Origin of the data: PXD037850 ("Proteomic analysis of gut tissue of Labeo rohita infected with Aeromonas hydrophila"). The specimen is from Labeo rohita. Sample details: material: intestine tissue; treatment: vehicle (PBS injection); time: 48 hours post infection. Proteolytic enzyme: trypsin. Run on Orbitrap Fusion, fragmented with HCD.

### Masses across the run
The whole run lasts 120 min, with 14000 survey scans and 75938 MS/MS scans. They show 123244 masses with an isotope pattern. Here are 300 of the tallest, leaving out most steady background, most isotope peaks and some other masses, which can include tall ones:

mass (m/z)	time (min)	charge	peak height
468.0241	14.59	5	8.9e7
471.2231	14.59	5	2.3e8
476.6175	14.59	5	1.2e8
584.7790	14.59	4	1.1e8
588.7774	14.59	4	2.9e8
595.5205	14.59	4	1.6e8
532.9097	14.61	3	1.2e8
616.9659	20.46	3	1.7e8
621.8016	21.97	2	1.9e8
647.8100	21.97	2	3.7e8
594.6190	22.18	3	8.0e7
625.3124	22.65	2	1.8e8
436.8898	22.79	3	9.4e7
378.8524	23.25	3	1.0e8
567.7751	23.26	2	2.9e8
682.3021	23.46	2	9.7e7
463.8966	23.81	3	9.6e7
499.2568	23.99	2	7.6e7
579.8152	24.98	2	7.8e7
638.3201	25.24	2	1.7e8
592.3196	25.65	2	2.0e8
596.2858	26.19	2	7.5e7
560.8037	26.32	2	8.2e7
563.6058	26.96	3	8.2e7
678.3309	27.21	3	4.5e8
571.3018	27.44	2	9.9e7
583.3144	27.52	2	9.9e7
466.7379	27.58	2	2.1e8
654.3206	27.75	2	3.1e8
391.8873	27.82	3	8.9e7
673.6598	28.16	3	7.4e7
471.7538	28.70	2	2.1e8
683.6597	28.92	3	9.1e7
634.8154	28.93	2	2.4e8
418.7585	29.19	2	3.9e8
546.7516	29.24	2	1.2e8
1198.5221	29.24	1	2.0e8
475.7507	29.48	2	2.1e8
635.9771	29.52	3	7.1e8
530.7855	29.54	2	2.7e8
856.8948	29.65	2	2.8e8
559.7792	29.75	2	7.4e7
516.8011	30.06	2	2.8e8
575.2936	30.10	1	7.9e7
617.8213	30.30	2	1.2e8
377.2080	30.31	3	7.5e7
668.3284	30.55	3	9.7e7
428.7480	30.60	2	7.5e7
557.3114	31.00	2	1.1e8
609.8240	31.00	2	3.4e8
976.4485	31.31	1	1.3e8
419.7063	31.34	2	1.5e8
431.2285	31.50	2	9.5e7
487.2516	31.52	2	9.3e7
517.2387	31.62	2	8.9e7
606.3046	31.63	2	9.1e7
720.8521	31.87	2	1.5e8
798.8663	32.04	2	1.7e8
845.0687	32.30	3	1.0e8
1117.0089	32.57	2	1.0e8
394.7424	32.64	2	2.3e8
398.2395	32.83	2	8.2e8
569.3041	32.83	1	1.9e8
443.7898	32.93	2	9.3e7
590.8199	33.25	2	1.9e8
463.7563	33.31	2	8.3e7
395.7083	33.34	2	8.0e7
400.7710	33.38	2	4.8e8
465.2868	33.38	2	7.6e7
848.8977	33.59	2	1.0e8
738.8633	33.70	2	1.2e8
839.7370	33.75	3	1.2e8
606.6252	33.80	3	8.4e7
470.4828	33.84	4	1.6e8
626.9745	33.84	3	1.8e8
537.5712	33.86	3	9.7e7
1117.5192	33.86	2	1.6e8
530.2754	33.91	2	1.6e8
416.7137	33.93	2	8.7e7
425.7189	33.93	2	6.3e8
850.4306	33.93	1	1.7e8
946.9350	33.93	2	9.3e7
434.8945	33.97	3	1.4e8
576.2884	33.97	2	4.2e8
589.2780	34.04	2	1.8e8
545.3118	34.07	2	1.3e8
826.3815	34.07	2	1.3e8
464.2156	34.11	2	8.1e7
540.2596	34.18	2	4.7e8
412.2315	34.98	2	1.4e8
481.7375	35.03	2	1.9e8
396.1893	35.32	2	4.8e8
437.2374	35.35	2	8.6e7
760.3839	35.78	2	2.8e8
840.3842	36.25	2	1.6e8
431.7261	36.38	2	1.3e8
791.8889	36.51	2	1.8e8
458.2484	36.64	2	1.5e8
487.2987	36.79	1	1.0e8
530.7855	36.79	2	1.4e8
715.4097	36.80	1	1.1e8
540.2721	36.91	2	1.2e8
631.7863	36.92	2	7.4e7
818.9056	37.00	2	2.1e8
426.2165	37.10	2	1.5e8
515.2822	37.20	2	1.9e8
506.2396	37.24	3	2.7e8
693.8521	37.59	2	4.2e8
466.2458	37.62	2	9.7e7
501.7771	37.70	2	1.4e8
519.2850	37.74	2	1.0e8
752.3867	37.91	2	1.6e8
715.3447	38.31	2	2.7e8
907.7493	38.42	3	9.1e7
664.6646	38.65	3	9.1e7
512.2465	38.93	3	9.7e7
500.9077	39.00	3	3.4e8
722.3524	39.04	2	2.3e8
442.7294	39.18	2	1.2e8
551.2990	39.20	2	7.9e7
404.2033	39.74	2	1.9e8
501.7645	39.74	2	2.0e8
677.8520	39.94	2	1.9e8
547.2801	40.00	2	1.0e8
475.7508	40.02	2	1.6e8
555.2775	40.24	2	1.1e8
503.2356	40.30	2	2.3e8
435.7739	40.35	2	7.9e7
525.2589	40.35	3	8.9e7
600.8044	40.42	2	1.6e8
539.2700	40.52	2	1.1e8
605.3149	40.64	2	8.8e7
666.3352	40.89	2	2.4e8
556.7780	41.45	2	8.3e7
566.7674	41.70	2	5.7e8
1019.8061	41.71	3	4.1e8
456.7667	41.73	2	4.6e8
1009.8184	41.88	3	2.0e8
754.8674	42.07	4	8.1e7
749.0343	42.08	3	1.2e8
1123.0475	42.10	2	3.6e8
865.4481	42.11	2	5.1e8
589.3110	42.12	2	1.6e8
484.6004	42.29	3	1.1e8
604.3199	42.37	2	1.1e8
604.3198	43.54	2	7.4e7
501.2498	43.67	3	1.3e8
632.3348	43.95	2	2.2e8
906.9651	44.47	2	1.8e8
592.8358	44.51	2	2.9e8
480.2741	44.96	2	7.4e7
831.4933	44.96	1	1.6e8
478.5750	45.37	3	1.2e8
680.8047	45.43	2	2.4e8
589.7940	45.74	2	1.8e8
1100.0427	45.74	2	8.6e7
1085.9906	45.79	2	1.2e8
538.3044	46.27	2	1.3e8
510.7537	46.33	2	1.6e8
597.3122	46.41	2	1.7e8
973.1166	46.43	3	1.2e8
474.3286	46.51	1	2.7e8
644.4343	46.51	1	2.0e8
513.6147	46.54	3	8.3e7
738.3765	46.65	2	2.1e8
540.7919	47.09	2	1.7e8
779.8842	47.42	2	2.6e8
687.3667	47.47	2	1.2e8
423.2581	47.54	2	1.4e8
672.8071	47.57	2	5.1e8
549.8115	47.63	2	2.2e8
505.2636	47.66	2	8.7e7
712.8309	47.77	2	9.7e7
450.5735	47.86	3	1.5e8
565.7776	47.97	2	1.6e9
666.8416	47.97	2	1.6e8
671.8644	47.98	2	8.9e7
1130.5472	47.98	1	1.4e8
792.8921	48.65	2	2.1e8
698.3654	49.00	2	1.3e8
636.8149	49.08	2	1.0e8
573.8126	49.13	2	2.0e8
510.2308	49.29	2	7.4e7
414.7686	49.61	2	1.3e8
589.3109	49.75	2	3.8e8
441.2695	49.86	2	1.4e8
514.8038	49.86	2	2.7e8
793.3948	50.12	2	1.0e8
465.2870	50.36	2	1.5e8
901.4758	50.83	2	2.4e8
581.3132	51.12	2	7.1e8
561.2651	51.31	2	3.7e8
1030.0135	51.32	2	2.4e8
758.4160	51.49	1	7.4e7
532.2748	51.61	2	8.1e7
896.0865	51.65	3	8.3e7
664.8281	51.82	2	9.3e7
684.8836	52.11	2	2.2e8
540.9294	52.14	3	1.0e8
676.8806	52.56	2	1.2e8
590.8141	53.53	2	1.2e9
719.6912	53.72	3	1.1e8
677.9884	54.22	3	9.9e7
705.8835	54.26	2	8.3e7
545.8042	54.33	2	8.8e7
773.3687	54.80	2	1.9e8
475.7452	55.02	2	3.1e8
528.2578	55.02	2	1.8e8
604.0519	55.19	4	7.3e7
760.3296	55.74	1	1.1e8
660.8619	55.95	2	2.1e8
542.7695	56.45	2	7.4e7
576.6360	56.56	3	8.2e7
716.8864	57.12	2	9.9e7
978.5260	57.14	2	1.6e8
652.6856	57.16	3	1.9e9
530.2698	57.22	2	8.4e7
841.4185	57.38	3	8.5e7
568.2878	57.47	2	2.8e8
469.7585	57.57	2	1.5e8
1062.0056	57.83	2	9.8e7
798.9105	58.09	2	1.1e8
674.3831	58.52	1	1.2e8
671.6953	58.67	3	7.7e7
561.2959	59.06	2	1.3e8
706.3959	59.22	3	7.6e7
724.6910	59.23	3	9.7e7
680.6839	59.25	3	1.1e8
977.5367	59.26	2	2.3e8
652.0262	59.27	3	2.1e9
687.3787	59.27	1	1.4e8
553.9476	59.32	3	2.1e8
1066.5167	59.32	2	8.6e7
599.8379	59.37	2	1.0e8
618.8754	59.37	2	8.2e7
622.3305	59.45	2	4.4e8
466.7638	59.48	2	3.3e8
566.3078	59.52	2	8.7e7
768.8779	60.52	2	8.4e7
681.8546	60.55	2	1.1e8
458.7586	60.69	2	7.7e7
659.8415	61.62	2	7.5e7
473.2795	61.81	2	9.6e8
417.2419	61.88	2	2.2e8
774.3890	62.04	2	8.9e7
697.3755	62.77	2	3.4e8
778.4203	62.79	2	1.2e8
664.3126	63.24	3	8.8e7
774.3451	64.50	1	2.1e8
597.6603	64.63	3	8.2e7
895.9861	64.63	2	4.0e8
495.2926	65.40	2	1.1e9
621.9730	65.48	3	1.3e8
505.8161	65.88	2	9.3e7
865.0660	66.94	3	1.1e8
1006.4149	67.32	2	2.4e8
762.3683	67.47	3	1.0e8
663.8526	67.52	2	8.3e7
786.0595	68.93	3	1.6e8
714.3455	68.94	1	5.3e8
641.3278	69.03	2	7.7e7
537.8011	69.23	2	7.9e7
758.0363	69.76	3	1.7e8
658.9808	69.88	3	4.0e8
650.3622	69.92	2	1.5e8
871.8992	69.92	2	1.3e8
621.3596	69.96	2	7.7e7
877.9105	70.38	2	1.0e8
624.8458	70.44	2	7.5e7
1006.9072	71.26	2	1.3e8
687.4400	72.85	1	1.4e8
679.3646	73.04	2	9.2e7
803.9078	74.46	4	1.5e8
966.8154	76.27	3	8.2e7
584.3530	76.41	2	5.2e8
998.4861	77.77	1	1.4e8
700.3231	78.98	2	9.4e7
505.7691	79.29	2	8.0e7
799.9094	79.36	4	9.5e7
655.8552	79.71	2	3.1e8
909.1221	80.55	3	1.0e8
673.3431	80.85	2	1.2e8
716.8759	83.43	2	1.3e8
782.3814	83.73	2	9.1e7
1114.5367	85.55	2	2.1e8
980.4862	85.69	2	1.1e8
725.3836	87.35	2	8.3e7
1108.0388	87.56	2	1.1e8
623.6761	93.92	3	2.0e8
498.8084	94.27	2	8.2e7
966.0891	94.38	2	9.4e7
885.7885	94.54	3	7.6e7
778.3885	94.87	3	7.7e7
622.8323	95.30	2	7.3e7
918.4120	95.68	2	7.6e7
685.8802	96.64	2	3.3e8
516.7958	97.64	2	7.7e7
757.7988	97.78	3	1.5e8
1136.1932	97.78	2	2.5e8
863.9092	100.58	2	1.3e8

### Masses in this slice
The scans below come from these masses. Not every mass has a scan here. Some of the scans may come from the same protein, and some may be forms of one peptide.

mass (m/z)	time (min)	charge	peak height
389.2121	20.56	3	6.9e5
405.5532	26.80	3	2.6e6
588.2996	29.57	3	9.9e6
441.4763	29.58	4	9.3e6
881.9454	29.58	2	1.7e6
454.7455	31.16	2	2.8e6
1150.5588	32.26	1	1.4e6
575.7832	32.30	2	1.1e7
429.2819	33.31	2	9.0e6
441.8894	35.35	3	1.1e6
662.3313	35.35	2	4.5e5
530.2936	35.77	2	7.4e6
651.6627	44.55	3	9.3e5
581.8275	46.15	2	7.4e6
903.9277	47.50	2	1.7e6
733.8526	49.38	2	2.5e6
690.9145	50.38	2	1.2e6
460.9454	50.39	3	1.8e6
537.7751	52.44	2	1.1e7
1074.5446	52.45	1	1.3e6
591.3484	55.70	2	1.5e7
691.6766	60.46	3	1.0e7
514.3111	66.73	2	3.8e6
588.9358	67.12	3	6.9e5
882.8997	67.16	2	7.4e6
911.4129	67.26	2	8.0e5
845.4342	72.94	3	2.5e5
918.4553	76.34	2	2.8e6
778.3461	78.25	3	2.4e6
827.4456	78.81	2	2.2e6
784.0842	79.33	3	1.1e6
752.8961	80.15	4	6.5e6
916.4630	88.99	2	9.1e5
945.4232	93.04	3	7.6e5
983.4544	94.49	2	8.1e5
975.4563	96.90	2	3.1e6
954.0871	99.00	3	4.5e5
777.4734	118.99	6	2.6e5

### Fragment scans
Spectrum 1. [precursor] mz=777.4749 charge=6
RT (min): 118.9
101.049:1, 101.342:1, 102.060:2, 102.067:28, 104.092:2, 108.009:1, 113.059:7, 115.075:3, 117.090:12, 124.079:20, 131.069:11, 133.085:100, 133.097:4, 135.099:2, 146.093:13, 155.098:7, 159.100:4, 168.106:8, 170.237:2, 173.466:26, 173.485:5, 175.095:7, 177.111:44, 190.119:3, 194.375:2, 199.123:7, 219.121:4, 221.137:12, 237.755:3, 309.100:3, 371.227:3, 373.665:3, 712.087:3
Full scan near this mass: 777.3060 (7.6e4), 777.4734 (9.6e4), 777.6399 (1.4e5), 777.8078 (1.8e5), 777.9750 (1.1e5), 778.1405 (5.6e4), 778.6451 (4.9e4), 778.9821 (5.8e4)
Possible peptides: unknown

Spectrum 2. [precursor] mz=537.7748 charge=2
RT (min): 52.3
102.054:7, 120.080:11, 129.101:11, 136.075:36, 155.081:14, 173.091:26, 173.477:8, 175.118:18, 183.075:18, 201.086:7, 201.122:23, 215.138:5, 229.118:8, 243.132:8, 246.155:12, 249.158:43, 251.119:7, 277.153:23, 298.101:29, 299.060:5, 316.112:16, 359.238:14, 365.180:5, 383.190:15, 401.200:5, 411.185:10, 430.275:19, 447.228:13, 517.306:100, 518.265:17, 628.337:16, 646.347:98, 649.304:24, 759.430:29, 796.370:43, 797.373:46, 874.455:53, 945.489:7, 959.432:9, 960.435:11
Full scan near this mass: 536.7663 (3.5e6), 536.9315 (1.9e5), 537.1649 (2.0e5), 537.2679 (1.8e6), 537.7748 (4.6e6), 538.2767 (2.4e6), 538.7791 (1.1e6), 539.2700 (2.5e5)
Possible peptides:
1. EADLESALAR, probability 99%
Protein: Lamin-A-like protein (ROHU_016824, A0A498NJ74)
Ions assigned: 517.306 = y(5); 646.347 = y(6); 874.455 = y(8); 759.430 = y(7); 298.101 = b(3)-18; 173.091 = a(2); 201.122 = int. DL-28; 430.275 = y(4); 175.118 = y(1); 183.075 = b(2)-18; 316.112 = b(3); 628.337 = y(6)-18; 359.238 = y(3); 246.155 = y(2); 411.185 = b(4)-18; 243.132 = int. LE; 229.118 = int. DL; 201.086 = b(2); 102.054 = a(1); 945.489 = y(9); 215.138 = int. LE-28; 401.200 = int. LESA

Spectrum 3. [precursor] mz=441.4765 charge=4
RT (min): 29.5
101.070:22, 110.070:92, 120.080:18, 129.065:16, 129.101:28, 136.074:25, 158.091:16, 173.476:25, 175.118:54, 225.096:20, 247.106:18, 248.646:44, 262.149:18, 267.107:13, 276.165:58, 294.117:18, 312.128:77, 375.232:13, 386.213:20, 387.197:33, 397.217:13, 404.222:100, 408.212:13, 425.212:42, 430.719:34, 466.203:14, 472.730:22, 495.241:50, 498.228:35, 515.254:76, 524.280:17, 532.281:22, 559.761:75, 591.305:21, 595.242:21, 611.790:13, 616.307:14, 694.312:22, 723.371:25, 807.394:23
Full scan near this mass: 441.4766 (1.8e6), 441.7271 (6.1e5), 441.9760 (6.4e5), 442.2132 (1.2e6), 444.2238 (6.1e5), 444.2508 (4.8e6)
Possible peptides:
1. SSHLVGAAHEELQQTR, probability 99%
Protein: Lamin-A-like protein (ROHU_016824, A0A498NJ74)
Ions assigned: 404.222 = y(3); 110.070 = immonium H; 312.128 = b(3); 515.254 = y(4)-17; 559.761 = b(11)^2; 276.165 = y(2); 175.118 = y(1); 495.241 = b(10)^2; 425.212 = b(4); 430.719 = b(9)^2; 387.197 = y(3)-17; 723.371 = b(8); 101.070 = immonium Q; 532.281 = y(4); 225.096 = int. SH; 386.213 = y(3)-18; 294.117 = b(3)-18; 524.280 = b(5); 158.091 = y(1)-17; 129.065 = int. GA; 616.307 = b(12)^2; 267.107 = int. HE; 611.790 = y(11)-17^2; 397.217 = a(4)

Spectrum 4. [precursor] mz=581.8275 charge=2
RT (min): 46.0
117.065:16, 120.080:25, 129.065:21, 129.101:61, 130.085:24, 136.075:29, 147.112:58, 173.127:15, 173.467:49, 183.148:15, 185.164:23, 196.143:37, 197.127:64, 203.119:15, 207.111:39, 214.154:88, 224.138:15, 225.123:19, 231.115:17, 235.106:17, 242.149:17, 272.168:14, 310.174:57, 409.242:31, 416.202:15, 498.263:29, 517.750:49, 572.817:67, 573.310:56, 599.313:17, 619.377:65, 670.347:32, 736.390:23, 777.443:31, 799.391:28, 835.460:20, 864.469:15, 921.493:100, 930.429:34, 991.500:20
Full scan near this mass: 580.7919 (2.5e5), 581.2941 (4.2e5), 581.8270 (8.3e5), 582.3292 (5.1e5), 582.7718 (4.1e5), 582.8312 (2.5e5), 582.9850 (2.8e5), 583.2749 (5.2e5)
Possible peptides:
1. QIGSGTPIVYK, probability 99%
Protein: Lamin-A-like protein (ROHU_016824, A0A498NJ74)
Ions assigned: 921.493 = y(9); 214.154 = a(2); 572.817 = parent-18^2; 619.377 = y(5); 129.101 = y(1)-18; 147.112 = y(1); 310.174 = y(2); 573.310 = parent-17^2; 777.443 = y(7); 409.242 = y(3); 136.075 = immonium Y; 130.085 = y(1)-17; 736.390 = b(8)-18; 835.460 = b(9)-18; 225.123 = b(2)-17; 242.149 = b(2); 864.469 = y(8); 224.138 = b(2)-18

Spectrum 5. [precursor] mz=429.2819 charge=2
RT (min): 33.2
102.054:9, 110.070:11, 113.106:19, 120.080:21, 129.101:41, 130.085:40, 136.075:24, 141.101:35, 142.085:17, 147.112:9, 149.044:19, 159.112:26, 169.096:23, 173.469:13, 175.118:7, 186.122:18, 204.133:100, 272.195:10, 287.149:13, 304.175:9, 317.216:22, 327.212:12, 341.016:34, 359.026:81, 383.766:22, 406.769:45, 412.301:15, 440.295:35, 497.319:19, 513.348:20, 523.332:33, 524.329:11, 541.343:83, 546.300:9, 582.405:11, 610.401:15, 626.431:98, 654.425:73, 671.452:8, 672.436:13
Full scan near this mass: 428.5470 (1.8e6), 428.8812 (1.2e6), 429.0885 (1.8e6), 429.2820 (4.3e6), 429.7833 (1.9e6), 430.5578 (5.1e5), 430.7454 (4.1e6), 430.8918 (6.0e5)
Possible peptides:
1. RAVLTLGK, probability 70%
2. RAVLTGLK, probability 5%
Ions assigned for the first candidate: 204.133 = y(2); 626.431 = a(6); 541.343 = b(5); 654.425 = b(6); 129.101 = y(1)-18; 130.085 = y(1)-17; 440.295 = b(4); 523.332 = b(5)-18; 317.216 = y(3); 513.348 = a(5); 186.122 = y(2)-18; 412.301 = a(4); 327.212 = b(3); 147.112 = y(1)

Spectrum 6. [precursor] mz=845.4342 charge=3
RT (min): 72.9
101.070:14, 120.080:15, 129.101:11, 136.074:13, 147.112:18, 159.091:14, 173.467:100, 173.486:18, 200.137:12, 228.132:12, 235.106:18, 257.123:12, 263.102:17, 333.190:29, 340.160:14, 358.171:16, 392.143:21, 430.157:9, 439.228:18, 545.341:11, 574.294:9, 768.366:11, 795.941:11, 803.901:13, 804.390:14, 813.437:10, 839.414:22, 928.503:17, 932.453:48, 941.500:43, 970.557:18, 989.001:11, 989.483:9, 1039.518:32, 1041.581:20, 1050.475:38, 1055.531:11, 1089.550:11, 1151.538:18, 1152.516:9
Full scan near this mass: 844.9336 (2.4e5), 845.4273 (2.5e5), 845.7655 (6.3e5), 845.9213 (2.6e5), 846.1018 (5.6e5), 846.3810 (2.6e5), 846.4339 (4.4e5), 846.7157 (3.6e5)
Possible peptides:
1. AGQTVTIWAAGAGGTHNPPSDLVWK, probability 90%
Protein: Lamin-A-like protein (ROHU_016824, A0A498NJ74)
Ions assigned: 932.453 = y(18)^2; 941.500 = y(8); 1039.518 = y(20)^2; 333.190 = y(2); 839.414 = y(17)^2; 147.112 = y(1); 439.228 = b(5)-18; 358.171 = b(4); 101.070 = a(2); 340.160 = b(4)-18; 159.091 = immonium W; 803.901 = y(16)^2; 257.123 = b(3); 989.001 = y(19)^2; 1055.531 = y(9); 129.101 = y(1)-18; 545.341 = y(4)

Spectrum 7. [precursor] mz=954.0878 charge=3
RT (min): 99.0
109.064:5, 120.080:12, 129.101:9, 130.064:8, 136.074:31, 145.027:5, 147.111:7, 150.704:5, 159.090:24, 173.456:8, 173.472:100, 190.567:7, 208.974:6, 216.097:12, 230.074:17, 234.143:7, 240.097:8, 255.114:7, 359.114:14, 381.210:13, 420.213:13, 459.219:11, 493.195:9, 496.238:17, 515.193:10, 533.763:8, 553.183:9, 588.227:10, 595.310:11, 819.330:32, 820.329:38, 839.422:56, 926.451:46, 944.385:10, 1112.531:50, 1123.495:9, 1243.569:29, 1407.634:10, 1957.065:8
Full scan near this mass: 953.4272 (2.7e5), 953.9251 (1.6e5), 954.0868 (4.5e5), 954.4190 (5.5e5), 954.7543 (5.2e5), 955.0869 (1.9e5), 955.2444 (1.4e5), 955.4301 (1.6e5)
Possible peptides:
1. DNEQTSSSLYSQNYMWSPFVDFSK, probability 99%
Protein: Amine oxidase (ROHU_015415, A0A498NNS7)
Ions assigned: 839.422 = y(7); 1112.531 = y(9); 926.451 = y(8); 136.074 = immonium Y; 1243.569 = y(10); 159.090 = immonium W; 496.238 = y(4); 230.074 = b(2); 359.114 = b(3); 381.210 = y(3); 420.213 = y(7)^2; 120.080 = immonium F; 216.097 = int. SQ; 595.310 = y(5); 459.219 = int. PFVD; 944.385 = b(9)-18; 588.227 = b(5); 129.101 = y(1)-18; 147.111 = y(1); 234.143 = y(2); 109.064 = y(2)-17^2

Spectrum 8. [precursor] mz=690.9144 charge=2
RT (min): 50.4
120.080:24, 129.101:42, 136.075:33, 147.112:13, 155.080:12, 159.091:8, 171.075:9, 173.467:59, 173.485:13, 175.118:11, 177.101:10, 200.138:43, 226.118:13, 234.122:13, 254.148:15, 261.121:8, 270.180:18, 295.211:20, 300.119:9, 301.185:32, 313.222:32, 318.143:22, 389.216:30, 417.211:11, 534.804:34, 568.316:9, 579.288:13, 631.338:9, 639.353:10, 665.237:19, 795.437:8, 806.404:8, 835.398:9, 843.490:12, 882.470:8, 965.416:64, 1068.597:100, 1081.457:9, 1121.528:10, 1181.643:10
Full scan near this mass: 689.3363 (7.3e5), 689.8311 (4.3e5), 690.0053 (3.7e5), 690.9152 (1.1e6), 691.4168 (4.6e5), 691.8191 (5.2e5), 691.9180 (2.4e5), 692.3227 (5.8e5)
Possible peptides:
1. AKIPQLVENQLK, probability 90%
Protein: Amine oxidase (ROHU_015415, A0A498NNS7)
Ions assigned: 1068.597 = y(9); 200.138 = b(2); 129.101 = y(1)-18; 534.804 = y(9)^2; 313.222 = b(3); 295.211 = b(3)-18; 147.112 = y(1); 843.490 = y(7); 631.338 = y(5)
Probable co-eluting peptide: YPGVPSYSDDPGK (2+, m/z 691.32): 261.121 = b(2); 301.185 = y(3); 318.143 = b(3); 417.211 = b(4); 965.416 = y(9)

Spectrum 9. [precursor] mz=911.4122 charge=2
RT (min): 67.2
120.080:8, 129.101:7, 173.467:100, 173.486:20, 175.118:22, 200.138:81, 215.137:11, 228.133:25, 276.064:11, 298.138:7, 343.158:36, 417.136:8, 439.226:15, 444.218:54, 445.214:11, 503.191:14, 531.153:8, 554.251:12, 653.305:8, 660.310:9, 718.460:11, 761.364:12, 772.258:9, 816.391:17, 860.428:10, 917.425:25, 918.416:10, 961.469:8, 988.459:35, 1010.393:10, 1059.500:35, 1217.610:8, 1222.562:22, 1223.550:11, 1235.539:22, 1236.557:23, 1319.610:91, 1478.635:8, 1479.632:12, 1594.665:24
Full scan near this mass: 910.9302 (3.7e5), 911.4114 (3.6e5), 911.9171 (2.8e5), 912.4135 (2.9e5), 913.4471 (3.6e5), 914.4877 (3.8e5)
Possible peptides:
1. (+57.02)-GIDC(+57.02)PYAATYVDTYR, probability 70%
Protein: Amine oxidase (ROHU_015415, A0A498NNS7), if the peptide is right
Ions assigned: 1319.610 = y(11); 200.138 = a(2); 343.158 = b(3); 988.459 = y(8); 1059.500 = y(9); 917.425 = y(7); 228.133 = b(2); 1594.665 = y(13); 1222.562 = y(10); 175.118 = y(1); 816.391 = y(6); 439.226 = y(3); 503.191 = b(4); 554.251 = y(4); 1479.632 = y(12); 276.064 = int. DC(+57.02); 660.310 = y(11)^2

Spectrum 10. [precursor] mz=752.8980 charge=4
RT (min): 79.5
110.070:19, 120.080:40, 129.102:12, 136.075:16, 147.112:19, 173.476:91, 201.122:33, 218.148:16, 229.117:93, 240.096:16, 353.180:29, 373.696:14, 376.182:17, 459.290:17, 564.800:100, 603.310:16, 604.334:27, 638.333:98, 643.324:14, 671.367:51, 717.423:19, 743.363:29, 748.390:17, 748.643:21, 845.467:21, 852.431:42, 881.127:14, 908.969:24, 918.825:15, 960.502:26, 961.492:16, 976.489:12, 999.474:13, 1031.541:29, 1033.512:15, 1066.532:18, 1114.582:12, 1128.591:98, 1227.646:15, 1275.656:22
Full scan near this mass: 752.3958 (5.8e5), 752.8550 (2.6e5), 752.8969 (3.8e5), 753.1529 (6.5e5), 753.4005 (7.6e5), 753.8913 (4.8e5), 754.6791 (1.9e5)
Possible peptides:
1. QQLVSAHLDSLLGPNAHINLTDPDGALAK, probability 90%
Protein: Dynactin subunit 2 (H4Q32_012589, A0ABQ8MM76)
Ions assigned: 671.367 = y(7); 852.431 = y(17)^2; 201.122 = y(2)-17; 353.180 = b(3)-17; 908.969 = y(18)^2; 1275.656 = b(24)^2; 748.643 = parent-17^4; 110.070 = immonium H; 147.112 = y(1); 1066.532 = y(21)^2; 748.390 = parent-18^4; 459.290 = y(5); 240.096 = b(2)-17; 218.148 = y(2); 1227.646 = y(12); 373.696 = b(7)-18^2; 1114.582 = y(11); 129.102 = y(1)-18
Probable co-eluting peptide: VEFPADQLSALTGR (2+, m/z 752.40): 229.117 = b(2); 376.182 = b(3); 604.334 = y(6); 717.423 = y(7); 960.502 = y(9); 1031.541 = y(10); 1128.591 = y(11)

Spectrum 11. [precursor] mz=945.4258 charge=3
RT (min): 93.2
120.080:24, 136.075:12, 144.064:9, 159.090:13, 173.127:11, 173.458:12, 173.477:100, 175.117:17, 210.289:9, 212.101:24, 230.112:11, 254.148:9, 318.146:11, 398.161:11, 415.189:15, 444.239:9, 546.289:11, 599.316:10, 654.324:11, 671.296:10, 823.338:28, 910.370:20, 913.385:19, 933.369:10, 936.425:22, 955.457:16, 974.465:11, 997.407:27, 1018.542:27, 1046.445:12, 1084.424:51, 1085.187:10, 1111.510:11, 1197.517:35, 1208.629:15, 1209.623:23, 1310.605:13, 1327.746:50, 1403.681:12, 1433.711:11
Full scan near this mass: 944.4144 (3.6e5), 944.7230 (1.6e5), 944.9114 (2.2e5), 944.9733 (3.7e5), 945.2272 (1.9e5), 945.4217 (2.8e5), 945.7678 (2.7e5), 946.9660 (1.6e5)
Possible peptides:
1. TQNSWGSGDLFQ(+0.98)TTLISSSGEEMAMR, probability 80%
2. TQNSWGSGDLFQTTLISSSGEEMAMR isolated at M+1, probability 10%
Protein: Lamin-A-like protein (ROHU_016824, A0A498NJ74)
Ions assigned for the first candidate: 1084.424 = y(10); 1197.517 = y(11); 823.338 = y(7); 997.407 = y(9); 212.101 = b(2)-18; 120.080 = immonium F; 910.370 = y(8); 175.117 = y(1); 1310.605 = y(12); 159.090 = immonium W; 1046.445 = b(10); 230.112 = b(2); 933.369 = b(9)

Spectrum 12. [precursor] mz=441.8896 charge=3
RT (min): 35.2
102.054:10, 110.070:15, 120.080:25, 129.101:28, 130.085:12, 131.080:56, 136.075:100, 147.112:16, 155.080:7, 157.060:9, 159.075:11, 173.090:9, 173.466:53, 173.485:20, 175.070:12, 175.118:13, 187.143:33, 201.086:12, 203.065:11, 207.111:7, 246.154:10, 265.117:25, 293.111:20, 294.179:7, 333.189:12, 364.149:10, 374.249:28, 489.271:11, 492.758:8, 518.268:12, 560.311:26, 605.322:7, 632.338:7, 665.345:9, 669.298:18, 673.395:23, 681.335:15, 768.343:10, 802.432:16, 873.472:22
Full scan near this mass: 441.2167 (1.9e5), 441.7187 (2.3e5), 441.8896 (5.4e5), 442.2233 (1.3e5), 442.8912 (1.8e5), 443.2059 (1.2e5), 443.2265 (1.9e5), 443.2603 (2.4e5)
Possible peptides:
1. SAYEAELADARK, probability 99%
Protein: Lamin-A-like protein (ROHU_016824, A0A498NJ74)
Ions assigned: 136.075 = immonium Y; 131.080 = a(2); 374.249 = y(3); 129.101 = y(1)-18; 560.311 = y(5); 265.117 = int. YE-28; 673.395 = y(6); 873.472 = y(8); 293.111 = int. YE; 147.112 = y(1); 802.432 = y(7); 201.086 = int. EA; 130.085 = y(1)-17; 489.271 = y(4); 159.075 = b(2); 364.149 = int. AYE; 102.054 = immonium E; 173.090 = int. EA-28; 492.758 = y(9)-18^2

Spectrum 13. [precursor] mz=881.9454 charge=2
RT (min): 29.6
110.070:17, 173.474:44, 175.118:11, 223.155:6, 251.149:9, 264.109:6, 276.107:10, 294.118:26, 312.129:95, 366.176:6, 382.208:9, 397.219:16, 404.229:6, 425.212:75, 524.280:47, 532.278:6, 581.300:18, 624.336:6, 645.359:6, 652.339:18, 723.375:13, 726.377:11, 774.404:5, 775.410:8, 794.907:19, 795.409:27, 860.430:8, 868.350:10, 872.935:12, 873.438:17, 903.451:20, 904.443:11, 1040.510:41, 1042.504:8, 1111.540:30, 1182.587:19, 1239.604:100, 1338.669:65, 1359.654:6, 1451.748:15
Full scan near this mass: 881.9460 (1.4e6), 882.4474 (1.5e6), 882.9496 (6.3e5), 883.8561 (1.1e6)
Same neutral mass as scan 3, at another charge and at about the same time. The peaks in common include scan 3's b(3), b(4), b(5), b(8), y(1), y(3) and y(4).
Possible peptides:
1. SSHLVGAAHEELQQTR, probability 99%
Protein: Lamin-A-like protein (ROHU_016824, A0A498NJ74)
Ions assigned: 1239.604 = y(11); 312.129 = b(3); 425.212 = b(4); 1338.669 = y(12); 524.280 = b(5); 1040.510 = y(8); 1111.540 = y(9); 795.409 = y(14)^2 isotope; 294.118 = b(3)-18; 903.451 = y(7); 794.907 = y(14)^2; 1182.587 = y(10); 652.339 = b(7); 581.300 = b(6); 873.438 = parent-17^2; 110.070 = immonium H; 397.219 = a(4); 1451.748 = y(13); 723.375 = b(8); 872.935 = parent-18^2; 175.118 = y(1); 726.377 = y(13)^2; 251.149 = int. HL; 860.430 = b(9); 223.155 = int. HL-28; 532.278 = y(4); 404.229 = y(3); 645.359 = y(5); 1359.654 = b(13); 774.404 = y(6)

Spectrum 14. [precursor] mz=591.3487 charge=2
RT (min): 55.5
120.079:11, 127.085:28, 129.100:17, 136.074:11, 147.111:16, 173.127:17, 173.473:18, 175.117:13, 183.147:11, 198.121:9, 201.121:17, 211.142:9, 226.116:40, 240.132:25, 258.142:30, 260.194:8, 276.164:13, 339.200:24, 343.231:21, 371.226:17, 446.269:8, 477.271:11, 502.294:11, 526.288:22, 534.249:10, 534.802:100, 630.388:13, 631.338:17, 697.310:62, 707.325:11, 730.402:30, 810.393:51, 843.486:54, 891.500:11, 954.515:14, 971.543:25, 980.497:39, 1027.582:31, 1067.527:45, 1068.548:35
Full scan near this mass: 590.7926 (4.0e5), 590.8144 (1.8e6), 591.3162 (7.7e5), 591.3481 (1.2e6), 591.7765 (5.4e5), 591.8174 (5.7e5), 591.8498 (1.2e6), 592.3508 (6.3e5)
Compared with scan 8, the neutral mass is about 199.13 Da lighter. Shared peaks include scan 8's y(1), y(5), y(7) and y(9)^2.
Possible peptides:
1. IPQLVENQLK, probability 99%
Protein: Amine oxidase (ROHU_015415, A0A498NNS7)
Ions assigned: 534.802 = y(9)^2; 843.486 = y(7); 730.402 = y(6); 971.543 = y(8); 339.200 = b(3); 526.288 = y(9)-17^2; 371.226 = y(3)-17; 129.100 = y(1)-18; 631.338 = y(5); 147.111 = y(1); 954.515 = y(8)-17; 477.271 = y(8)-18^2; 183.147 = a(2); 502.294 = y(4); 211.142 = b(2); 260.194 = y(2)
Probable co-eluting peptide: ISGLIYEETR (2+, m/z 590.81): 175.117 = y(1); 201.121 = b(2); 258.142 = b(3); 276.164 = y(2); 534.249 = y(4); 697.310 = y(5); 810.393 = y(6); 980.497 = y(8); 1067.527 = y(9)

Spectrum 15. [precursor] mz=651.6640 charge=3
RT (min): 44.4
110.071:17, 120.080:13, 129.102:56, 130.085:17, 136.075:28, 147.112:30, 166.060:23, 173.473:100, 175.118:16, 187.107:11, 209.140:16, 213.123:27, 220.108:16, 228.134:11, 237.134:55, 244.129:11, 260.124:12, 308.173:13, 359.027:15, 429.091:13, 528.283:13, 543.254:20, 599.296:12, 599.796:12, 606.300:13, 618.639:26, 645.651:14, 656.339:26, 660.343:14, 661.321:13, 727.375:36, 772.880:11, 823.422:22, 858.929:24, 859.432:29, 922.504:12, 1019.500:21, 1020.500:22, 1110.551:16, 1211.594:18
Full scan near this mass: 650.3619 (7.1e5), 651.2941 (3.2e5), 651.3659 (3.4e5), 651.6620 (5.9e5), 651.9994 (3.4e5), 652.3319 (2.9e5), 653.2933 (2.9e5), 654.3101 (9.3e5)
Possible peptides:
1. VHATGYITSSFKDDGNLK, probability 90%
Protein: Amine oxidase (ROHU_015415, A0A498NNS7)
Ions assigned: 129.102 = y(1)-18; 237.134 = b(2); 147.112 = y(1); 859.432 = y(16)^2 isotope; 136.075 = immonium Y; 618.639 = y(17)^3; 858.929 = y(16)^2; 823.422 = y(15)^2; 1211.594 = y(11); 110.071 = immonium H; 130.085 = y(1)-17; 1110.551 = y(10); 209.140 = a(2); 645.651 = parent-18^3; 661.321 = y(6); 120.080 = immonium F; 528.283 = y(5)-18; 606.300 = y(11)^2; 308.173 = b(3); 772.880 = y(14)^2

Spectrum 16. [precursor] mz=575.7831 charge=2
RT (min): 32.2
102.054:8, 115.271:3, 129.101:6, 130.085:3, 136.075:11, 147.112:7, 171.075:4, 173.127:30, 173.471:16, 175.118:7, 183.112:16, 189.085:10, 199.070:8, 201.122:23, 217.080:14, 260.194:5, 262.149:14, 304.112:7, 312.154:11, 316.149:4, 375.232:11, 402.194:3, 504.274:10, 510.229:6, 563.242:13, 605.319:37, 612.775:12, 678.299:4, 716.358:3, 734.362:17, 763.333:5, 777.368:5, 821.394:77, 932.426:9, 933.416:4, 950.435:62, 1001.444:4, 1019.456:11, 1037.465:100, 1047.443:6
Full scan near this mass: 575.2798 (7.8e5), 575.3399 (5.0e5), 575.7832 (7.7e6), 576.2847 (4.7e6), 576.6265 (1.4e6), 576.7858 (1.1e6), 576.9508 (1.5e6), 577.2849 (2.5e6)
Possible peptides:
1. ISESETEISR, probability 99%
Protein: Lamin-A-like protein (ROHU_016824, A0A498NJ74)
Ions assigned: 1037.465 = y(9); 821.394 = y(7); 950.435 = y(8); 605.319 = y(5); 173.127 = a(2); 201.122 = b(2); 734.362 = y(6); 183.112 = b(2)-18; 262.149 = y(2); 217.080 = int. SE; 1019.456 = y(9)-18; 312.154 = b(3)-18; 375.232 = y(3); 504.274 = y(4); 189.085 = int. SE-28; 932.426 = y(8)-18; 102.054 = immonium E; 199.070 = int. SE-18; 304.112 = int. SES; 175.118 = y(1); 510.229 = y(9)-18^2; 933.416 = y(8)-17; 402.194 = y(7)-18^2; 716.358 = y(6)-18

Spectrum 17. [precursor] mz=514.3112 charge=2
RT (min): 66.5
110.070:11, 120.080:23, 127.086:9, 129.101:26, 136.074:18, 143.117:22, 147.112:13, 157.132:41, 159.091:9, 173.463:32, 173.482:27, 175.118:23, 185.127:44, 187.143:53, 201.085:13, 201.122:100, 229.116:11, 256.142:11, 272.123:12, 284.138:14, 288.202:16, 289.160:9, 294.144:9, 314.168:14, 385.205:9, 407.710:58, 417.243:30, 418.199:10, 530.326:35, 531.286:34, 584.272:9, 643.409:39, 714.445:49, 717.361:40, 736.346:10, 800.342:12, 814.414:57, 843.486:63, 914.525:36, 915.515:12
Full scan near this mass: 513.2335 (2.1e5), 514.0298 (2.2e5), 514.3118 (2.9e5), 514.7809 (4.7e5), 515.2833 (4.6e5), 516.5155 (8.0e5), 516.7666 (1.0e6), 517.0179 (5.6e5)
Possible peptides:
1. LAEALIELR, probability 99%
Protein: Lamin-A-like protein (ROHU_016824, A0A498NJ74)
Ions assigned: 843.486 = y(7); 714.445 = y(6); 185.127 = b(2); 157.132 = a(2); 643.409 = y(5); 914.525 = y(8); 530.326 = y(4); 417.243 = y(3); 175.118 = y(1); 288.202 = y(2); 314.168 = b(3); 272.123 = int. AEA; 385.205 = b(4)
Probable co-eluting peptide: TIPWLENR (2+, m/z 514.78): 289.160 = y(2); 418.199 = y(3); 531.286 = y(4); 717.361 = y(5); 814.414 = y(6)

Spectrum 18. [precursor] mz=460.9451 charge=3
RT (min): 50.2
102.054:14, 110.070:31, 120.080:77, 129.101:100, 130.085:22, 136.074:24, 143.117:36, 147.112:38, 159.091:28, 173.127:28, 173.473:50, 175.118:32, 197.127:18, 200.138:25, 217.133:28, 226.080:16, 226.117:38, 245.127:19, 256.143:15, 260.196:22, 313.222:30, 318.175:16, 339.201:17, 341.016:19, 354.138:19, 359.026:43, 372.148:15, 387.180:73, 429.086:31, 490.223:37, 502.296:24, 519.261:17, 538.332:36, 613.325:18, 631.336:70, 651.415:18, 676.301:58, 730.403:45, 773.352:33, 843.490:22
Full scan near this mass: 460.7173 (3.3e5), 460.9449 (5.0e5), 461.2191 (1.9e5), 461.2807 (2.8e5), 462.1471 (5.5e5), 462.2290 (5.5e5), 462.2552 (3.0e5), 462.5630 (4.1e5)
Same neutral mass as scan 8, in a different charge state and at about the same time. Recurring here: scan 8's b(2), b(3), y(1), y(5) and y(7).
Possible peptides:
1. AKIPQLVENQLK, probability 99%
Protein: Amine oxidase (ROHU_015415, A0A498NNS7)
Ions assigned: 129.101 = y(1)-18; 631.336 = y(5); 730.403 = y(6); 147.112 = y(1); 538.332 = b(5); 313.222 = b(3); 200.138 = b(2); 502.296 = y(4); 260.196 = y(2); 130.085 = y(1)-17; 843.490 = y(7); 354.138 = int. ENQ-18; 613.325 = y(5)-18; 651.415 = b(6); 197.127 = b(4)-17^2; 339.201 = int. IPQ; 372.148 = int. ENQ; 102.054 = immonium E

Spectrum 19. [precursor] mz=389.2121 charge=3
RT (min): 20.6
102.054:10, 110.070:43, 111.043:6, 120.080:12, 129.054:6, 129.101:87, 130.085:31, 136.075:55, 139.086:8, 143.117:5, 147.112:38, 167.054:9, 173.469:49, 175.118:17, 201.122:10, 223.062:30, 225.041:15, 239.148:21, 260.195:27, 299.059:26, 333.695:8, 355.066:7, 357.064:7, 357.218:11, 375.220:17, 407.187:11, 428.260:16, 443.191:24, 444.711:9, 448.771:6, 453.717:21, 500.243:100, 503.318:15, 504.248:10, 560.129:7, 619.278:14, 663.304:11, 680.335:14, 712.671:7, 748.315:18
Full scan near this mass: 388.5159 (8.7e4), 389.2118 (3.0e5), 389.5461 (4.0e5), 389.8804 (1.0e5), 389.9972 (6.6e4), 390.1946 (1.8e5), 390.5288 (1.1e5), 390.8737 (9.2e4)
Possible peptides:
1. VREDYKDLK, probability 99%
Protein: Lamin-A-like protein (ROHU_016824, A0A498NJ74)
Ions assigned: 500.243 = b(4); 129.101 = y(1)-18; 136.075 = immonium Y; 147.112 = y(1); 130.085 = y(1)-17; 260.195 = y(2); 239.148 = b(2)-17; 453.717 = b(7)^2; 375.220 = y(3); 503.318 = y(4); 120.080 = b(2)-17^2; 407.187 = int. DYK; 663.304 = b(5); 102.054 = immonium E; 444.711 = b(7)-18^2; 333.695 = y(5)^2

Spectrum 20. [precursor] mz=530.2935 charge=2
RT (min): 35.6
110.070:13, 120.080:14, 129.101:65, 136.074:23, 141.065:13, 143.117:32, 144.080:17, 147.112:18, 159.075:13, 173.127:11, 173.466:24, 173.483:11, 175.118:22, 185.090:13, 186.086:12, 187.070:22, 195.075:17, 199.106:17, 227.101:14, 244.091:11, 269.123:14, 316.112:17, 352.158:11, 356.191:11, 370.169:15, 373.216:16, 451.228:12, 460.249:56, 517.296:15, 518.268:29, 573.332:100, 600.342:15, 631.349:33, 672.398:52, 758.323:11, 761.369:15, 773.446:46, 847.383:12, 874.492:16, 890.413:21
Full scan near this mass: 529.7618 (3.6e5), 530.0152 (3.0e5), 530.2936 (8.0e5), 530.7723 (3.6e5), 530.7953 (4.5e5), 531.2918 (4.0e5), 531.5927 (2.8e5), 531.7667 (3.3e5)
Possible peptides:
1. GGATTVLSPTR, probability 99%
Protein: Lamin-A-like protein (ROHU_016824, A0A498NJ74)
Ions assigned: 573.332 = y(5); 460.249 = y(4); 672.398 = y(6); 773.446 = y(7); 175.118 = y(1); 199.106 = int. PT; 373.216 = y(3); 874.492 = y(8); 370.169 = b(5)-18; 269.123 = b(4)-18; 185.090 = int. SP; 186.086 = b(3); 356.191 = y(3)-17

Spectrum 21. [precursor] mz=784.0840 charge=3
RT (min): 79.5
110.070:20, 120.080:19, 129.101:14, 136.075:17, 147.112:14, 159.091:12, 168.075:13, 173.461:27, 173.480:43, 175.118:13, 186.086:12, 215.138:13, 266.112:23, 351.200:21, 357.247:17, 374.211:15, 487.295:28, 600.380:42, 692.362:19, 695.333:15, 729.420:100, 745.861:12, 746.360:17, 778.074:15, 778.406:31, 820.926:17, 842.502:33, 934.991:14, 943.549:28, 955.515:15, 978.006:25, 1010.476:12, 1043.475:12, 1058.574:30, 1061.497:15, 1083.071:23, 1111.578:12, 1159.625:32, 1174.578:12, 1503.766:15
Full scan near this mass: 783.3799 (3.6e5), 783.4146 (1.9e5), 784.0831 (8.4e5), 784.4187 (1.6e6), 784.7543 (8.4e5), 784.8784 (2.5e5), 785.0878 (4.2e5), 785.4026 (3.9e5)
Possible peptides:
1. QGPLSAGVHGSSLTDTIELLQAR, probability 99%
Protein: Dynactin subunit 2 (H4Q32_012589, A0ABQ8MM76)
Ions assigned: 729.420 = y(6); 600.380 = y(5); 842.502 = y(7); 1159.625 = y(10); 778.406 = parent-17^3; 1058.574 = y(9); 943.549 = y(8); 487.295 = y(4); 978.006 = y(19)^2; 1083.071 = y(21)^2; 266.112 = b(3)-17; 110.070 = immonium H; 692.362 = b(8)-18; 746.360 = b(16)-18^2 isotope; 820.926 = y(15)^2; 374.211 = y(3); 778.074 = parent-18^3; 1061.497 = b(12)-17; 695.333 = b(15)-18^2; 175.118 = y(1); 168.075 = b(2)-18; 215.138 = int. LT; 745.861 = b(16)-18^2; 1174.578 = b(13)-17; 186.086 = b(2); 1111.578 = y(22)^2

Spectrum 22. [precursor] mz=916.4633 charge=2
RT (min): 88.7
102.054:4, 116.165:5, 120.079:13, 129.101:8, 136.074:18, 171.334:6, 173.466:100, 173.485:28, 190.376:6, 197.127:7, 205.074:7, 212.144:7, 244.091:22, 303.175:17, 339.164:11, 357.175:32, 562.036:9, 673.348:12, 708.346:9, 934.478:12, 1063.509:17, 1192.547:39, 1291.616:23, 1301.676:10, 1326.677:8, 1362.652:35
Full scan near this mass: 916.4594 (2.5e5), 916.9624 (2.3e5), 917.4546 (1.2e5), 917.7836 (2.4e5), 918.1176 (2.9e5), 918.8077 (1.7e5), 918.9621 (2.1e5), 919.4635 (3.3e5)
Possible peptides:
1. ENLLAVEENFAALDQR, probability 99%
Protein: Dynactin subunit 2 (H4Q32_012589, A0ABQ8MM76)
Ions assigned: 1192.547 = y(10); 1362.652 = y(12); 357.175 = b(3); 1291.616 = y(11); 244.091 = b(2); 303.175 = y(2); 1063.509 = y(9); 120.079 = immonium F; 339.164 = b(3)-18; 102.054 = a(1)

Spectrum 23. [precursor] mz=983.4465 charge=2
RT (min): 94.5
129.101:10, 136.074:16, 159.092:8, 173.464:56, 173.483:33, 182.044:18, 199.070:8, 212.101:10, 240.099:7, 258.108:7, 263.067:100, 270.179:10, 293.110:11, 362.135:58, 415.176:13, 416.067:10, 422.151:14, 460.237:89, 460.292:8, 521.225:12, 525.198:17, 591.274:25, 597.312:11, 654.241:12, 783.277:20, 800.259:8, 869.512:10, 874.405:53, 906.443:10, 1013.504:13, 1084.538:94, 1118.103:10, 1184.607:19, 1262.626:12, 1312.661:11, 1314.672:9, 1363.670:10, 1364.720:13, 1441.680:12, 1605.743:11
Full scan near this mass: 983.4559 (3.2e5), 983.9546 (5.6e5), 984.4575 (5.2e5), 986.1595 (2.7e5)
Possible peptides:
1. DM(+15.99)VYEEVPLPWMPSEK, probability 90%
Protein: Amine oxidase (ROHU_015415, A0A498NNS7)
Ions assigned: 263.067 = b(2); 1084.538 = y(9); 460.237 = y(4); 362.135 = b(3); 874.405 = y(7); 591.274 = y(5); 783.277 = b(6); 525.198 = b(4); 136.074 = immonium Y; 422.151 = int. YEE; 415.176 = int. PWM; 1441.680 = y(12); 654.241 = b(5); 293.110 = int. YE; 1312.661 = y(11); 129.101 = y(1)-18; 159.092 = immonium W; 199.070 = b(2)-64

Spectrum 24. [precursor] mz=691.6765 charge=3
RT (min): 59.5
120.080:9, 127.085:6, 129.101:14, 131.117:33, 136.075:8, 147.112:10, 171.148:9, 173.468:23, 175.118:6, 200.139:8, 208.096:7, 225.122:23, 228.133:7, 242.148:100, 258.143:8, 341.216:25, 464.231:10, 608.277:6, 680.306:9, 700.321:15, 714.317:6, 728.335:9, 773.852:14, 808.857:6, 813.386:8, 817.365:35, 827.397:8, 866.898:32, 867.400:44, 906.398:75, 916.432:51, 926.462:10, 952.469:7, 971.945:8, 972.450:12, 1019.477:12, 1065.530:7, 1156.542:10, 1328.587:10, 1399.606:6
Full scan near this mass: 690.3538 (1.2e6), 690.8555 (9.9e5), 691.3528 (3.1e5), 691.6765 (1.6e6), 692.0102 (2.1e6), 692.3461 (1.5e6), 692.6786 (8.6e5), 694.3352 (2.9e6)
Possible peptides:
1. LQVVSFAGDHLPESESTEK, probability 99%
Protein: Amine oxidase (ROHU_015415, A0A498NNS7)
Ions assigned: 242.148 = b(2); 906.398 = y(8); 916.432 = y(17)^2; 867.400 = y(16)^2 isotope; 817.365 = y(15)^2; 866.898 = y(16)^2; 341.216 = b(3); 225.122 = b(2)-17; 700.321 = y(13)^2; 129.101 = y(1)-18; 773.852 = y(14)^2; 1019.477 = y(9); 972.450 = y(18)-17^2 isotope; 147.112 = y(1); 464.231 = y(4); 1156.542 = y(10); 1328.587 = y(12); 680.306 = y(6); 120.080 = immonium F; 200.139 = int. QV-28; 258.143 = y(2)-18; 971.945 = y(18)-17^2; 228.133 = int. QV; 808.857 = y(15)-17^2

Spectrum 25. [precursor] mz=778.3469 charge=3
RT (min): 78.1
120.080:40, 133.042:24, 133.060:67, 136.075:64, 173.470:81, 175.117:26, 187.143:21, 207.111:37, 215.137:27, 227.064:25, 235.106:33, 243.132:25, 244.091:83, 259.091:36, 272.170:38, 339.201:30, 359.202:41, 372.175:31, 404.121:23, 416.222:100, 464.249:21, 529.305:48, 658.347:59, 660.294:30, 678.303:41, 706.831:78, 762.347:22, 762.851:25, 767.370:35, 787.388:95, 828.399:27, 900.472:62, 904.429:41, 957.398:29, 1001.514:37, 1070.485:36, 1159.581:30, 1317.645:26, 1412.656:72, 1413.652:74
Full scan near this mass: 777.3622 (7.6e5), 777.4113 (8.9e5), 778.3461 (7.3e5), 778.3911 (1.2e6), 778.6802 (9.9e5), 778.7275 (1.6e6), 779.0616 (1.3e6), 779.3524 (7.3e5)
Possible peptides:
1. DQC(+57.02)SSTLEPFTYHGFEGVMK, probability 90%
Protein: Amine oxidase (ROHU_015415, A0A498NNS7)
Ions assigned: 244.091 = b(2); 706.831 = y(12)^2; 1413.652 = y(12) isotope; 1412.656 = y(12); 136.075 = immonium Y; 904.429 = y(8); 120.080 = immonium F; 767.370 = y(7); 227.064 = b(2)-17; 762.851 = y(13)-18^2 isotope; 133.042 = immonium C(cam); 404.121 = b(3); 762.347 = y(13)-18^2
Probable co-eluting peptide: YASGLGEPLQGTGTTLEELGSPR (3+, m/z 778.39): 175.117 = y(1); 235.106 = b(2); 272.170 = y(2); 359.202 = y(3); 416.222 = y(4); 529.305 = y(5); 658.347 = y(6); 678.303 = b(7); 787.388 = y(7); 900.472 = y(8); 1001.514 = y(9); 1159.581 = y(11)

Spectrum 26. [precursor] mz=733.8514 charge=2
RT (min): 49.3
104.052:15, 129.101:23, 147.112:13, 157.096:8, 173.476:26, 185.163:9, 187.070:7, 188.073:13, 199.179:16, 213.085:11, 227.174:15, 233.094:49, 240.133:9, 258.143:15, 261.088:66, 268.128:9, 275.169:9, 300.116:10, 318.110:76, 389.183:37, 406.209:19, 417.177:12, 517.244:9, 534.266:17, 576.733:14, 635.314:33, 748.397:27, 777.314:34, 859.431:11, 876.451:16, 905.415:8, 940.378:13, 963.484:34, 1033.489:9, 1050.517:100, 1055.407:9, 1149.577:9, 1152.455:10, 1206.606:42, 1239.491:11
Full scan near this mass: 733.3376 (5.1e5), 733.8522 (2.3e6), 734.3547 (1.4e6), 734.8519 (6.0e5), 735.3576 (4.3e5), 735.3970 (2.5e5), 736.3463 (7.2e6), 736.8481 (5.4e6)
Possible peptides:
1. MEGVSSQLTQMQK, probability 99%
Protein: Lamin-A-like protein (ROHU_016824, A0A498NJ74)
Ions assigned: 1050.517 = y(9); 318.110 = b(3); 261.088 = b(2); 233.094 = a(2); 1206.606 = y(11); 389.183 = y(3)-17; 963.484 = y(8); 635.314 = y(5); 748.397 = y(6); 129.101 = y(1)-18; 406.209 = y(3); 534.266 = y(4); 876.451 = y(7); 104.052 = immonium M; 258.143 = y(2)-17; 147.112 = y(1); 417.177 = b(4); 859.431 = y(7)-17; 275.169 = y(2); 1033.489 = y(9)-17; 1149.577 = y(10); 517.244 = y(4)-17; 157.096 = int. GV; 187.070 = int. EG

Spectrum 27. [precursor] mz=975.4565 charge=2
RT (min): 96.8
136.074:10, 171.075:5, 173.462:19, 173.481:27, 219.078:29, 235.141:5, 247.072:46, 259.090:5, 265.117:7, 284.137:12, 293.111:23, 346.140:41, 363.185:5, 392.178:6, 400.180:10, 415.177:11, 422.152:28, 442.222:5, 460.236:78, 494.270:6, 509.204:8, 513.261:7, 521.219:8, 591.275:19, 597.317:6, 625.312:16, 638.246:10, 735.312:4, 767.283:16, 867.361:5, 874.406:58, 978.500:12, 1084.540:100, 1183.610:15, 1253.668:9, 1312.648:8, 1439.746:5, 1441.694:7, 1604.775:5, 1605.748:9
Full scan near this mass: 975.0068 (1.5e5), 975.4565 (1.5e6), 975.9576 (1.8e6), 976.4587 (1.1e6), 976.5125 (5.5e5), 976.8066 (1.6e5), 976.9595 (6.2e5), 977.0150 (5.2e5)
Compared with scan 23, this peptide measures about 15.98 Da lighter. Shared peaks include scan 23's y(4), y(5), y(7), y(9), y(11) and y(12). Shifted by that mass: scan 23's b(4) to 509.204, b(6) to 767.283.
Possible peptides:
1. DMVYEEVPLPWMPSEK, probability 99%
Protein: Amine oxidase (ROHU_015415, A0A498NNS7)
Ions assigned: 1084.540 = y(9); 460.236 = y(4); 874.406 = y(7); 247.072 = b(2); 346.140 = b(3); 219.078 = a(2); 422.152 = int. YEE; 293.111 = int. YE; 591.275 = y(5); 767.283 = b(6); 625.312 = int. PLPWM; 1183.610 = y(10); 284.137 = int. PW; 415.177 = int. PWM; 638.246 = b(5); 136.074 = immonium Y; 521.219 = int. VYEE; 509.204 = b(4); 1312.648 = y(11); 265.117 = int. YE-28; 1441.694 = y(12); 494.270 = int. PLPW; 392.178 = int. VYE; 363.185 = y(3); 442.222 = y(4)-18; 259.090 = int. EE

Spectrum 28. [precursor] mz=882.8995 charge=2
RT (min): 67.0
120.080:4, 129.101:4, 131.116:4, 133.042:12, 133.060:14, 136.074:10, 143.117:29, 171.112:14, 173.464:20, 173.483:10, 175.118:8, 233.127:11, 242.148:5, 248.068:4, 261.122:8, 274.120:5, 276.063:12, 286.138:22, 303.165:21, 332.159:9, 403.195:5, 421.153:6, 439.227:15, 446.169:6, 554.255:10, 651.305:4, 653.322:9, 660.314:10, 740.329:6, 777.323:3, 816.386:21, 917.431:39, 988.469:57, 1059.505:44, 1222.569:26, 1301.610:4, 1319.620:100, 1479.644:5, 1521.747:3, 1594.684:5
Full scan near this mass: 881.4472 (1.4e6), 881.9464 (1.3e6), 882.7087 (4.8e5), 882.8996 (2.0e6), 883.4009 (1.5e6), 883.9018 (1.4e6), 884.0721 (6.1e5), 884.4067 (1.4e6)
Possible peptides:
1. GIDC(+57.02)PYAATYVDTYR, probability 99%
Protein: Amine oxidase (ROHU_015415, A0A498NNS7)
Ions assigned: 1319.620 = y(11); 988.469 = y(8); 1059.505 = y(9); 917.431 = y(7); 143.117 = a(2); 1222.569 = y(10); 286.138 = b(3); 816.386 = y(6); 439.227 = y(3); 171.112 = b(2); 133.042 = immonium C(cam); 276.063 = int. DC(+57.02); 233.127 = int. PY-28; 660.314 = y(11)^2; 136.074 = immonium Y; 554.255 = y(4); 653.322 = y(5); 332.159 = int. PYA; 261.122 = int. PY; 175.118 = y(1); 740.329 = y(12)^2; 446.169 = b(4); 421.153 = int. C(+57.02)PY; 1594.684 = y(13); 403.195 = int. PYAA; 1479.644 = y(12); 1301.610 = y(11)-18; 248.068 = int. DC(+57.02)-28; 651.305 = y(11)-18^2; 777.323 = b(7)

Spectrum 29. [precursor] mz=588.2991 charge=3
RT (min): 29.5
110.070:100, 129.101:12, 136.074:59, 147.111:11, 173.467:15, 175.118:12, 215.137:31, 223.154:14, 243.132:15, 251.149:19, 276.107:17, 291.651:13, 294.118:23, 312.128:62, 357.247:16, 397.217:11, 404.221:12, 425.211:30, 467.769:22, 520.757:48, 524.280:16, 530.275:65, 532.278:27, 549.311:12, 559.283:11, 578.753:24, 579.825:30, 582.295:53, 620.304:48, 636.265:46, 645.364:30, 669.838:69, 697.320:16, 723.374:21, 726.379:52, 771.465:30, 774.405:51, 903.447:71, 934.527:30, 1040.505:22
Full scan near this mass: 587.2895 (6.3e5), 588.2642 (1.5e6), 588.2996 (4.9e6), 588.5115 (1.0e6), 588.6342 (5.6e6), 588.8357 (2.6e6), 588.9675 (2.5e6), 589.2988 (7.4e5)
The same neutral mass as scan 13, at another charge and at about the same time. Shared peaks include scan 13's y(1), y(3), y(4), y(5), y(6), y(7), y(8) and y(13)^2.
Possible peptides:
1. SSHLVGAAHEELQQTR, probability 99%
Protein: Lamin-A-like protein (ROHU_016824, A0A498NJ74)
Ions assigned: 110.070 = immonium H; 903.447 = y(7); 669.838 = y(12)^2; 530.275 = y(14)^3; 312.128 = b(3); 582.295 = parent-18^3; 726.379 = y(13)^2; 774.405 = y(6); 620.304 = y(11)^2; 520.757 = y(8)^2; 215.137 = int. EL-28; 425.211 = b(4); 645.364 = y(5); 532.278 = y(4); 294.118 = b(3)-18; 1040.505 = y(8); 723.374 = b(8); 251.149 = int. HL; 524.280 = b(5); 243.132 = int. EL; 223.154 = int. HL-28; 175.118 = y(1); 404.221 = y(3); 559.283 = y(15)^3; 397.217 = a(4)

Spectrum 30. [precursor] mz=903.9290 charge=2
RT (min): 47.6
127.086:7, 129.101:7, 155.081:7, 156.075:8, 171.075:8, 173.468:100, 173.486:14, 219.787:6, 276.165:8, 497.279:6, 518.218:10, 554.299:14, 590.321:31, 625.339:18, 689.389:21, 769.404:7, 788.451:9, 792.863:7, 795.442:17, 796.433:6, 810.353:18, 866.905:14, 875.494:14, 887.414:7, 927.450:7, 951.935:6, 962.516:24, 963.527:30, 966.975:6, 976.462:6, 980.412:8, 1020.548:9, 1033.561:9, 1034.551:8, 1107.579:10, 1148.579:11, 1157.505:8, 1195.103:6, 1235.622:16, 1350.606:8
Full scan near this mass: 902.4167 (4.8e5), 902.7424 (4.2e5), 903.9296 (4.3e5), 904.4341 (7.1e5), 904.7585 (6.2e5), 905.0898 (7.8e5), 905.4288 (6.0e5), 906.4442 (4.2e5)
Possible peptides:
1. LNDNDSDASSVVGGTVTR, probability 99%
Protein: Lamin-A-like protein (ROHU_016824, A0A498NJ74)
Ions assigned: 590.321 = y(6); 962.516 = y(10); 689.389 = y(7); 1235.622 = y(13); 875.494 = y(9); 1148.579 = y(12); 788.451 = y(8); 1033.561 = y(11); 276.165 = y(2)

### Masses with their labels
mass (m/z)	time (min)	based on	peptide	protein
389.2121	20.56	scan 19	VREDYKDLK	Lamin-A-like protein (A0A498NJ74)
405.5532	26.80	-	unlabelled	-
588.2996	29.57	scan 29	SSHLVGAAHEELQQTR	Lamin-A-like protein (A0A498NJ74)
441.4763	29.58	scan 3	SSHLVGAAHEELQQTR	Lamin-A-like protein (A0A498NJ74)
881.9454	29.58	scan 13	SSHLVGAAHEELQQTR	Lamin-A-like protein (A0A498NJ74)
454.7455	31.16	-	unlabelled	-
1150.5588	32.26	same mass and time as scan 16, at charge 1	ISESETEISR	Lamin-A-like protein (A0A498NJ74)
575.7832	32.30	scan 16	ISESETEISR	Lamin-A-like protein (A0A498NJ74)
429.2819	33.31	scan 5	RAVLTLGK (uncertain)	-
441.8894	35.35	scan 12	SAYEAELADARK	Lamin-A-like protein (A0A498NJ74)
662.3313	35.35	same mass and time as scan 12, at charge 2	SAYEAELADARK	Lamin-A-like protein (A0A498NJ74)
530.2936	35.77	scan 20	GGATTVLSPTR	Lamin-A-like protein (A0A498NJ74)
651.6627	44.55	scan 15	VHATGYITSSFKDDGNLK	Amine oxidase (A0A498NNS7)
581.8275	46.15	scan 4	QIGSGTPIVYK	Lamin-A-like protein (A0A498NJ74)
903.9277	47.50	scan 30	LNDNDSDASSVVGGTVTR	Lamin-A-like protein (A0A498NJ74)
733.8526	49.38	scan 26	MEGVSSQLTQMQK	Lamin-A-like protein (A0A498NJ74)
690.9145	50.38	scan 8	AKIPQLVENQLK	Amine oxidase (A0A498NNS7)
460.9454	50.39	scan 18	AKIPQLVENQLK	Amine oxidase (A0A498NNS7)
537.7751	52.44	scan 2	EADLESALAR	Lamin-A-like protein (A0A498NJ74)
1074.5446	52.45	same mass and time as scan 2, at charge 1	EADLESALAR	Lamin-A-like protein (A0A498NJ74)
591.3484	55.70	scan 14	IPQLVENQLK	Amine oxidase (A0A498NNS7)
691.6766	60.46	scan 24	LQVVSFAGDHLPESESTEK	Amine oxidase (A0A498NNS7)
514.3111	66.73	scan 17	LAEALIELR	Lamin-A-like protein (A0A498NJ74)
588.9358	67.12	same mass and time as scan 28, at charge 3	GIDC(+57.02)PYAATYVDTYR	Amine oxidase (A0A498NNS7)
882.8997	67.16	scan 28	GIDC(+57.02)PYAATYVDTYR	Amine oxidase (A0A498NNS7)
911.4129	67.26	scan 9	(+57.02)-GIDC(+57.02)PYAATYVDTYR (uncertain)	Amine oxidase (A0A498NNS7), if the peptide is right
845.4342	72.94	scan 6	AGQTVTIWAAGAGGTHNPPSDLVWK	Lamin-A-like protein (A0A498NJ74)
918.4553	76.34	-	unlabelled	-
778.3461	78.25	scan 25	DQC(+57.02)SSTLEPFTYHGFEGVMK	Amine oxidase (A0A498NNS7)
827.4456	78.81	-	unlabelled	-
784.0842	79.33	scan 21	QGPLSAGVHGSSLTDTIELLQAR	Dynactin subunit 2 (A0ABQ8MM76)
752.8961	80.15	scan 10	QQLVSAHLDSLLGPNAHINLTDPDGALAK	Dynactin subunit 2 (A0ABQ8MM76)
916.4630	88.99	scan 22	ENLLAVEENFAALDQR	Dynactin subunit 2 (A0ABQ8MM76)
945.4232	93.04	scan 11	TQNSWGSGDLFQ(+0.98)TTLISSSGEEMAMR (uncertain)	Lamin-A-like protein (A0A498NJ74)
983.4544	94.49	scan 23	DM(+15.99)VYEEVPLPWMPSEK	Amine oxidase (A0A498NNS7)
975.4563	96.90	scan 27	DMVYEEVPLPWMPSEK	Amine oxidase (A0A498NNS7)
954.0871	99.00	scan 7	DNEQTSSSLYSQNYMWSPFVDFSK	Amine oxidase (A0A498NNS7)
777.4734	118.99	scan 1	unlabelled	-

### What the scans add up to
- Scans 2, 3, 4, 6, 11, 12, 13, 16, 17, 19, 20, 26, 29 and 30: 12 peptides of Lamin-A-like protein (ROHU_016824, A0A498NJ74). These scans cover residues 12-22, 60-69, 76-87, 106-114, 121-130, 238-246, 278-293, 296-308, 428-445, 490-500 and 509-559 of its 585 residues.
- Scans 7, 8, 14, 15, 18, 23, 24, 25, 27 and 28: 8 peptides of Amine oxidase (ROHU_015415, A0A498NNS7). These scans cover residues 354-368, 442-459, 496-523, 558-576, 592-615 and 698-717 of its 719 residues. Scan 9 may belong here too.
- Scans 10, 21 and 22: 3 peptides of Dynactin subunit 2 (H4Q32_012589, A0ABQ8MM76). These scans cover residues 130-158, 230-252 and 395-410 of its 416 residues.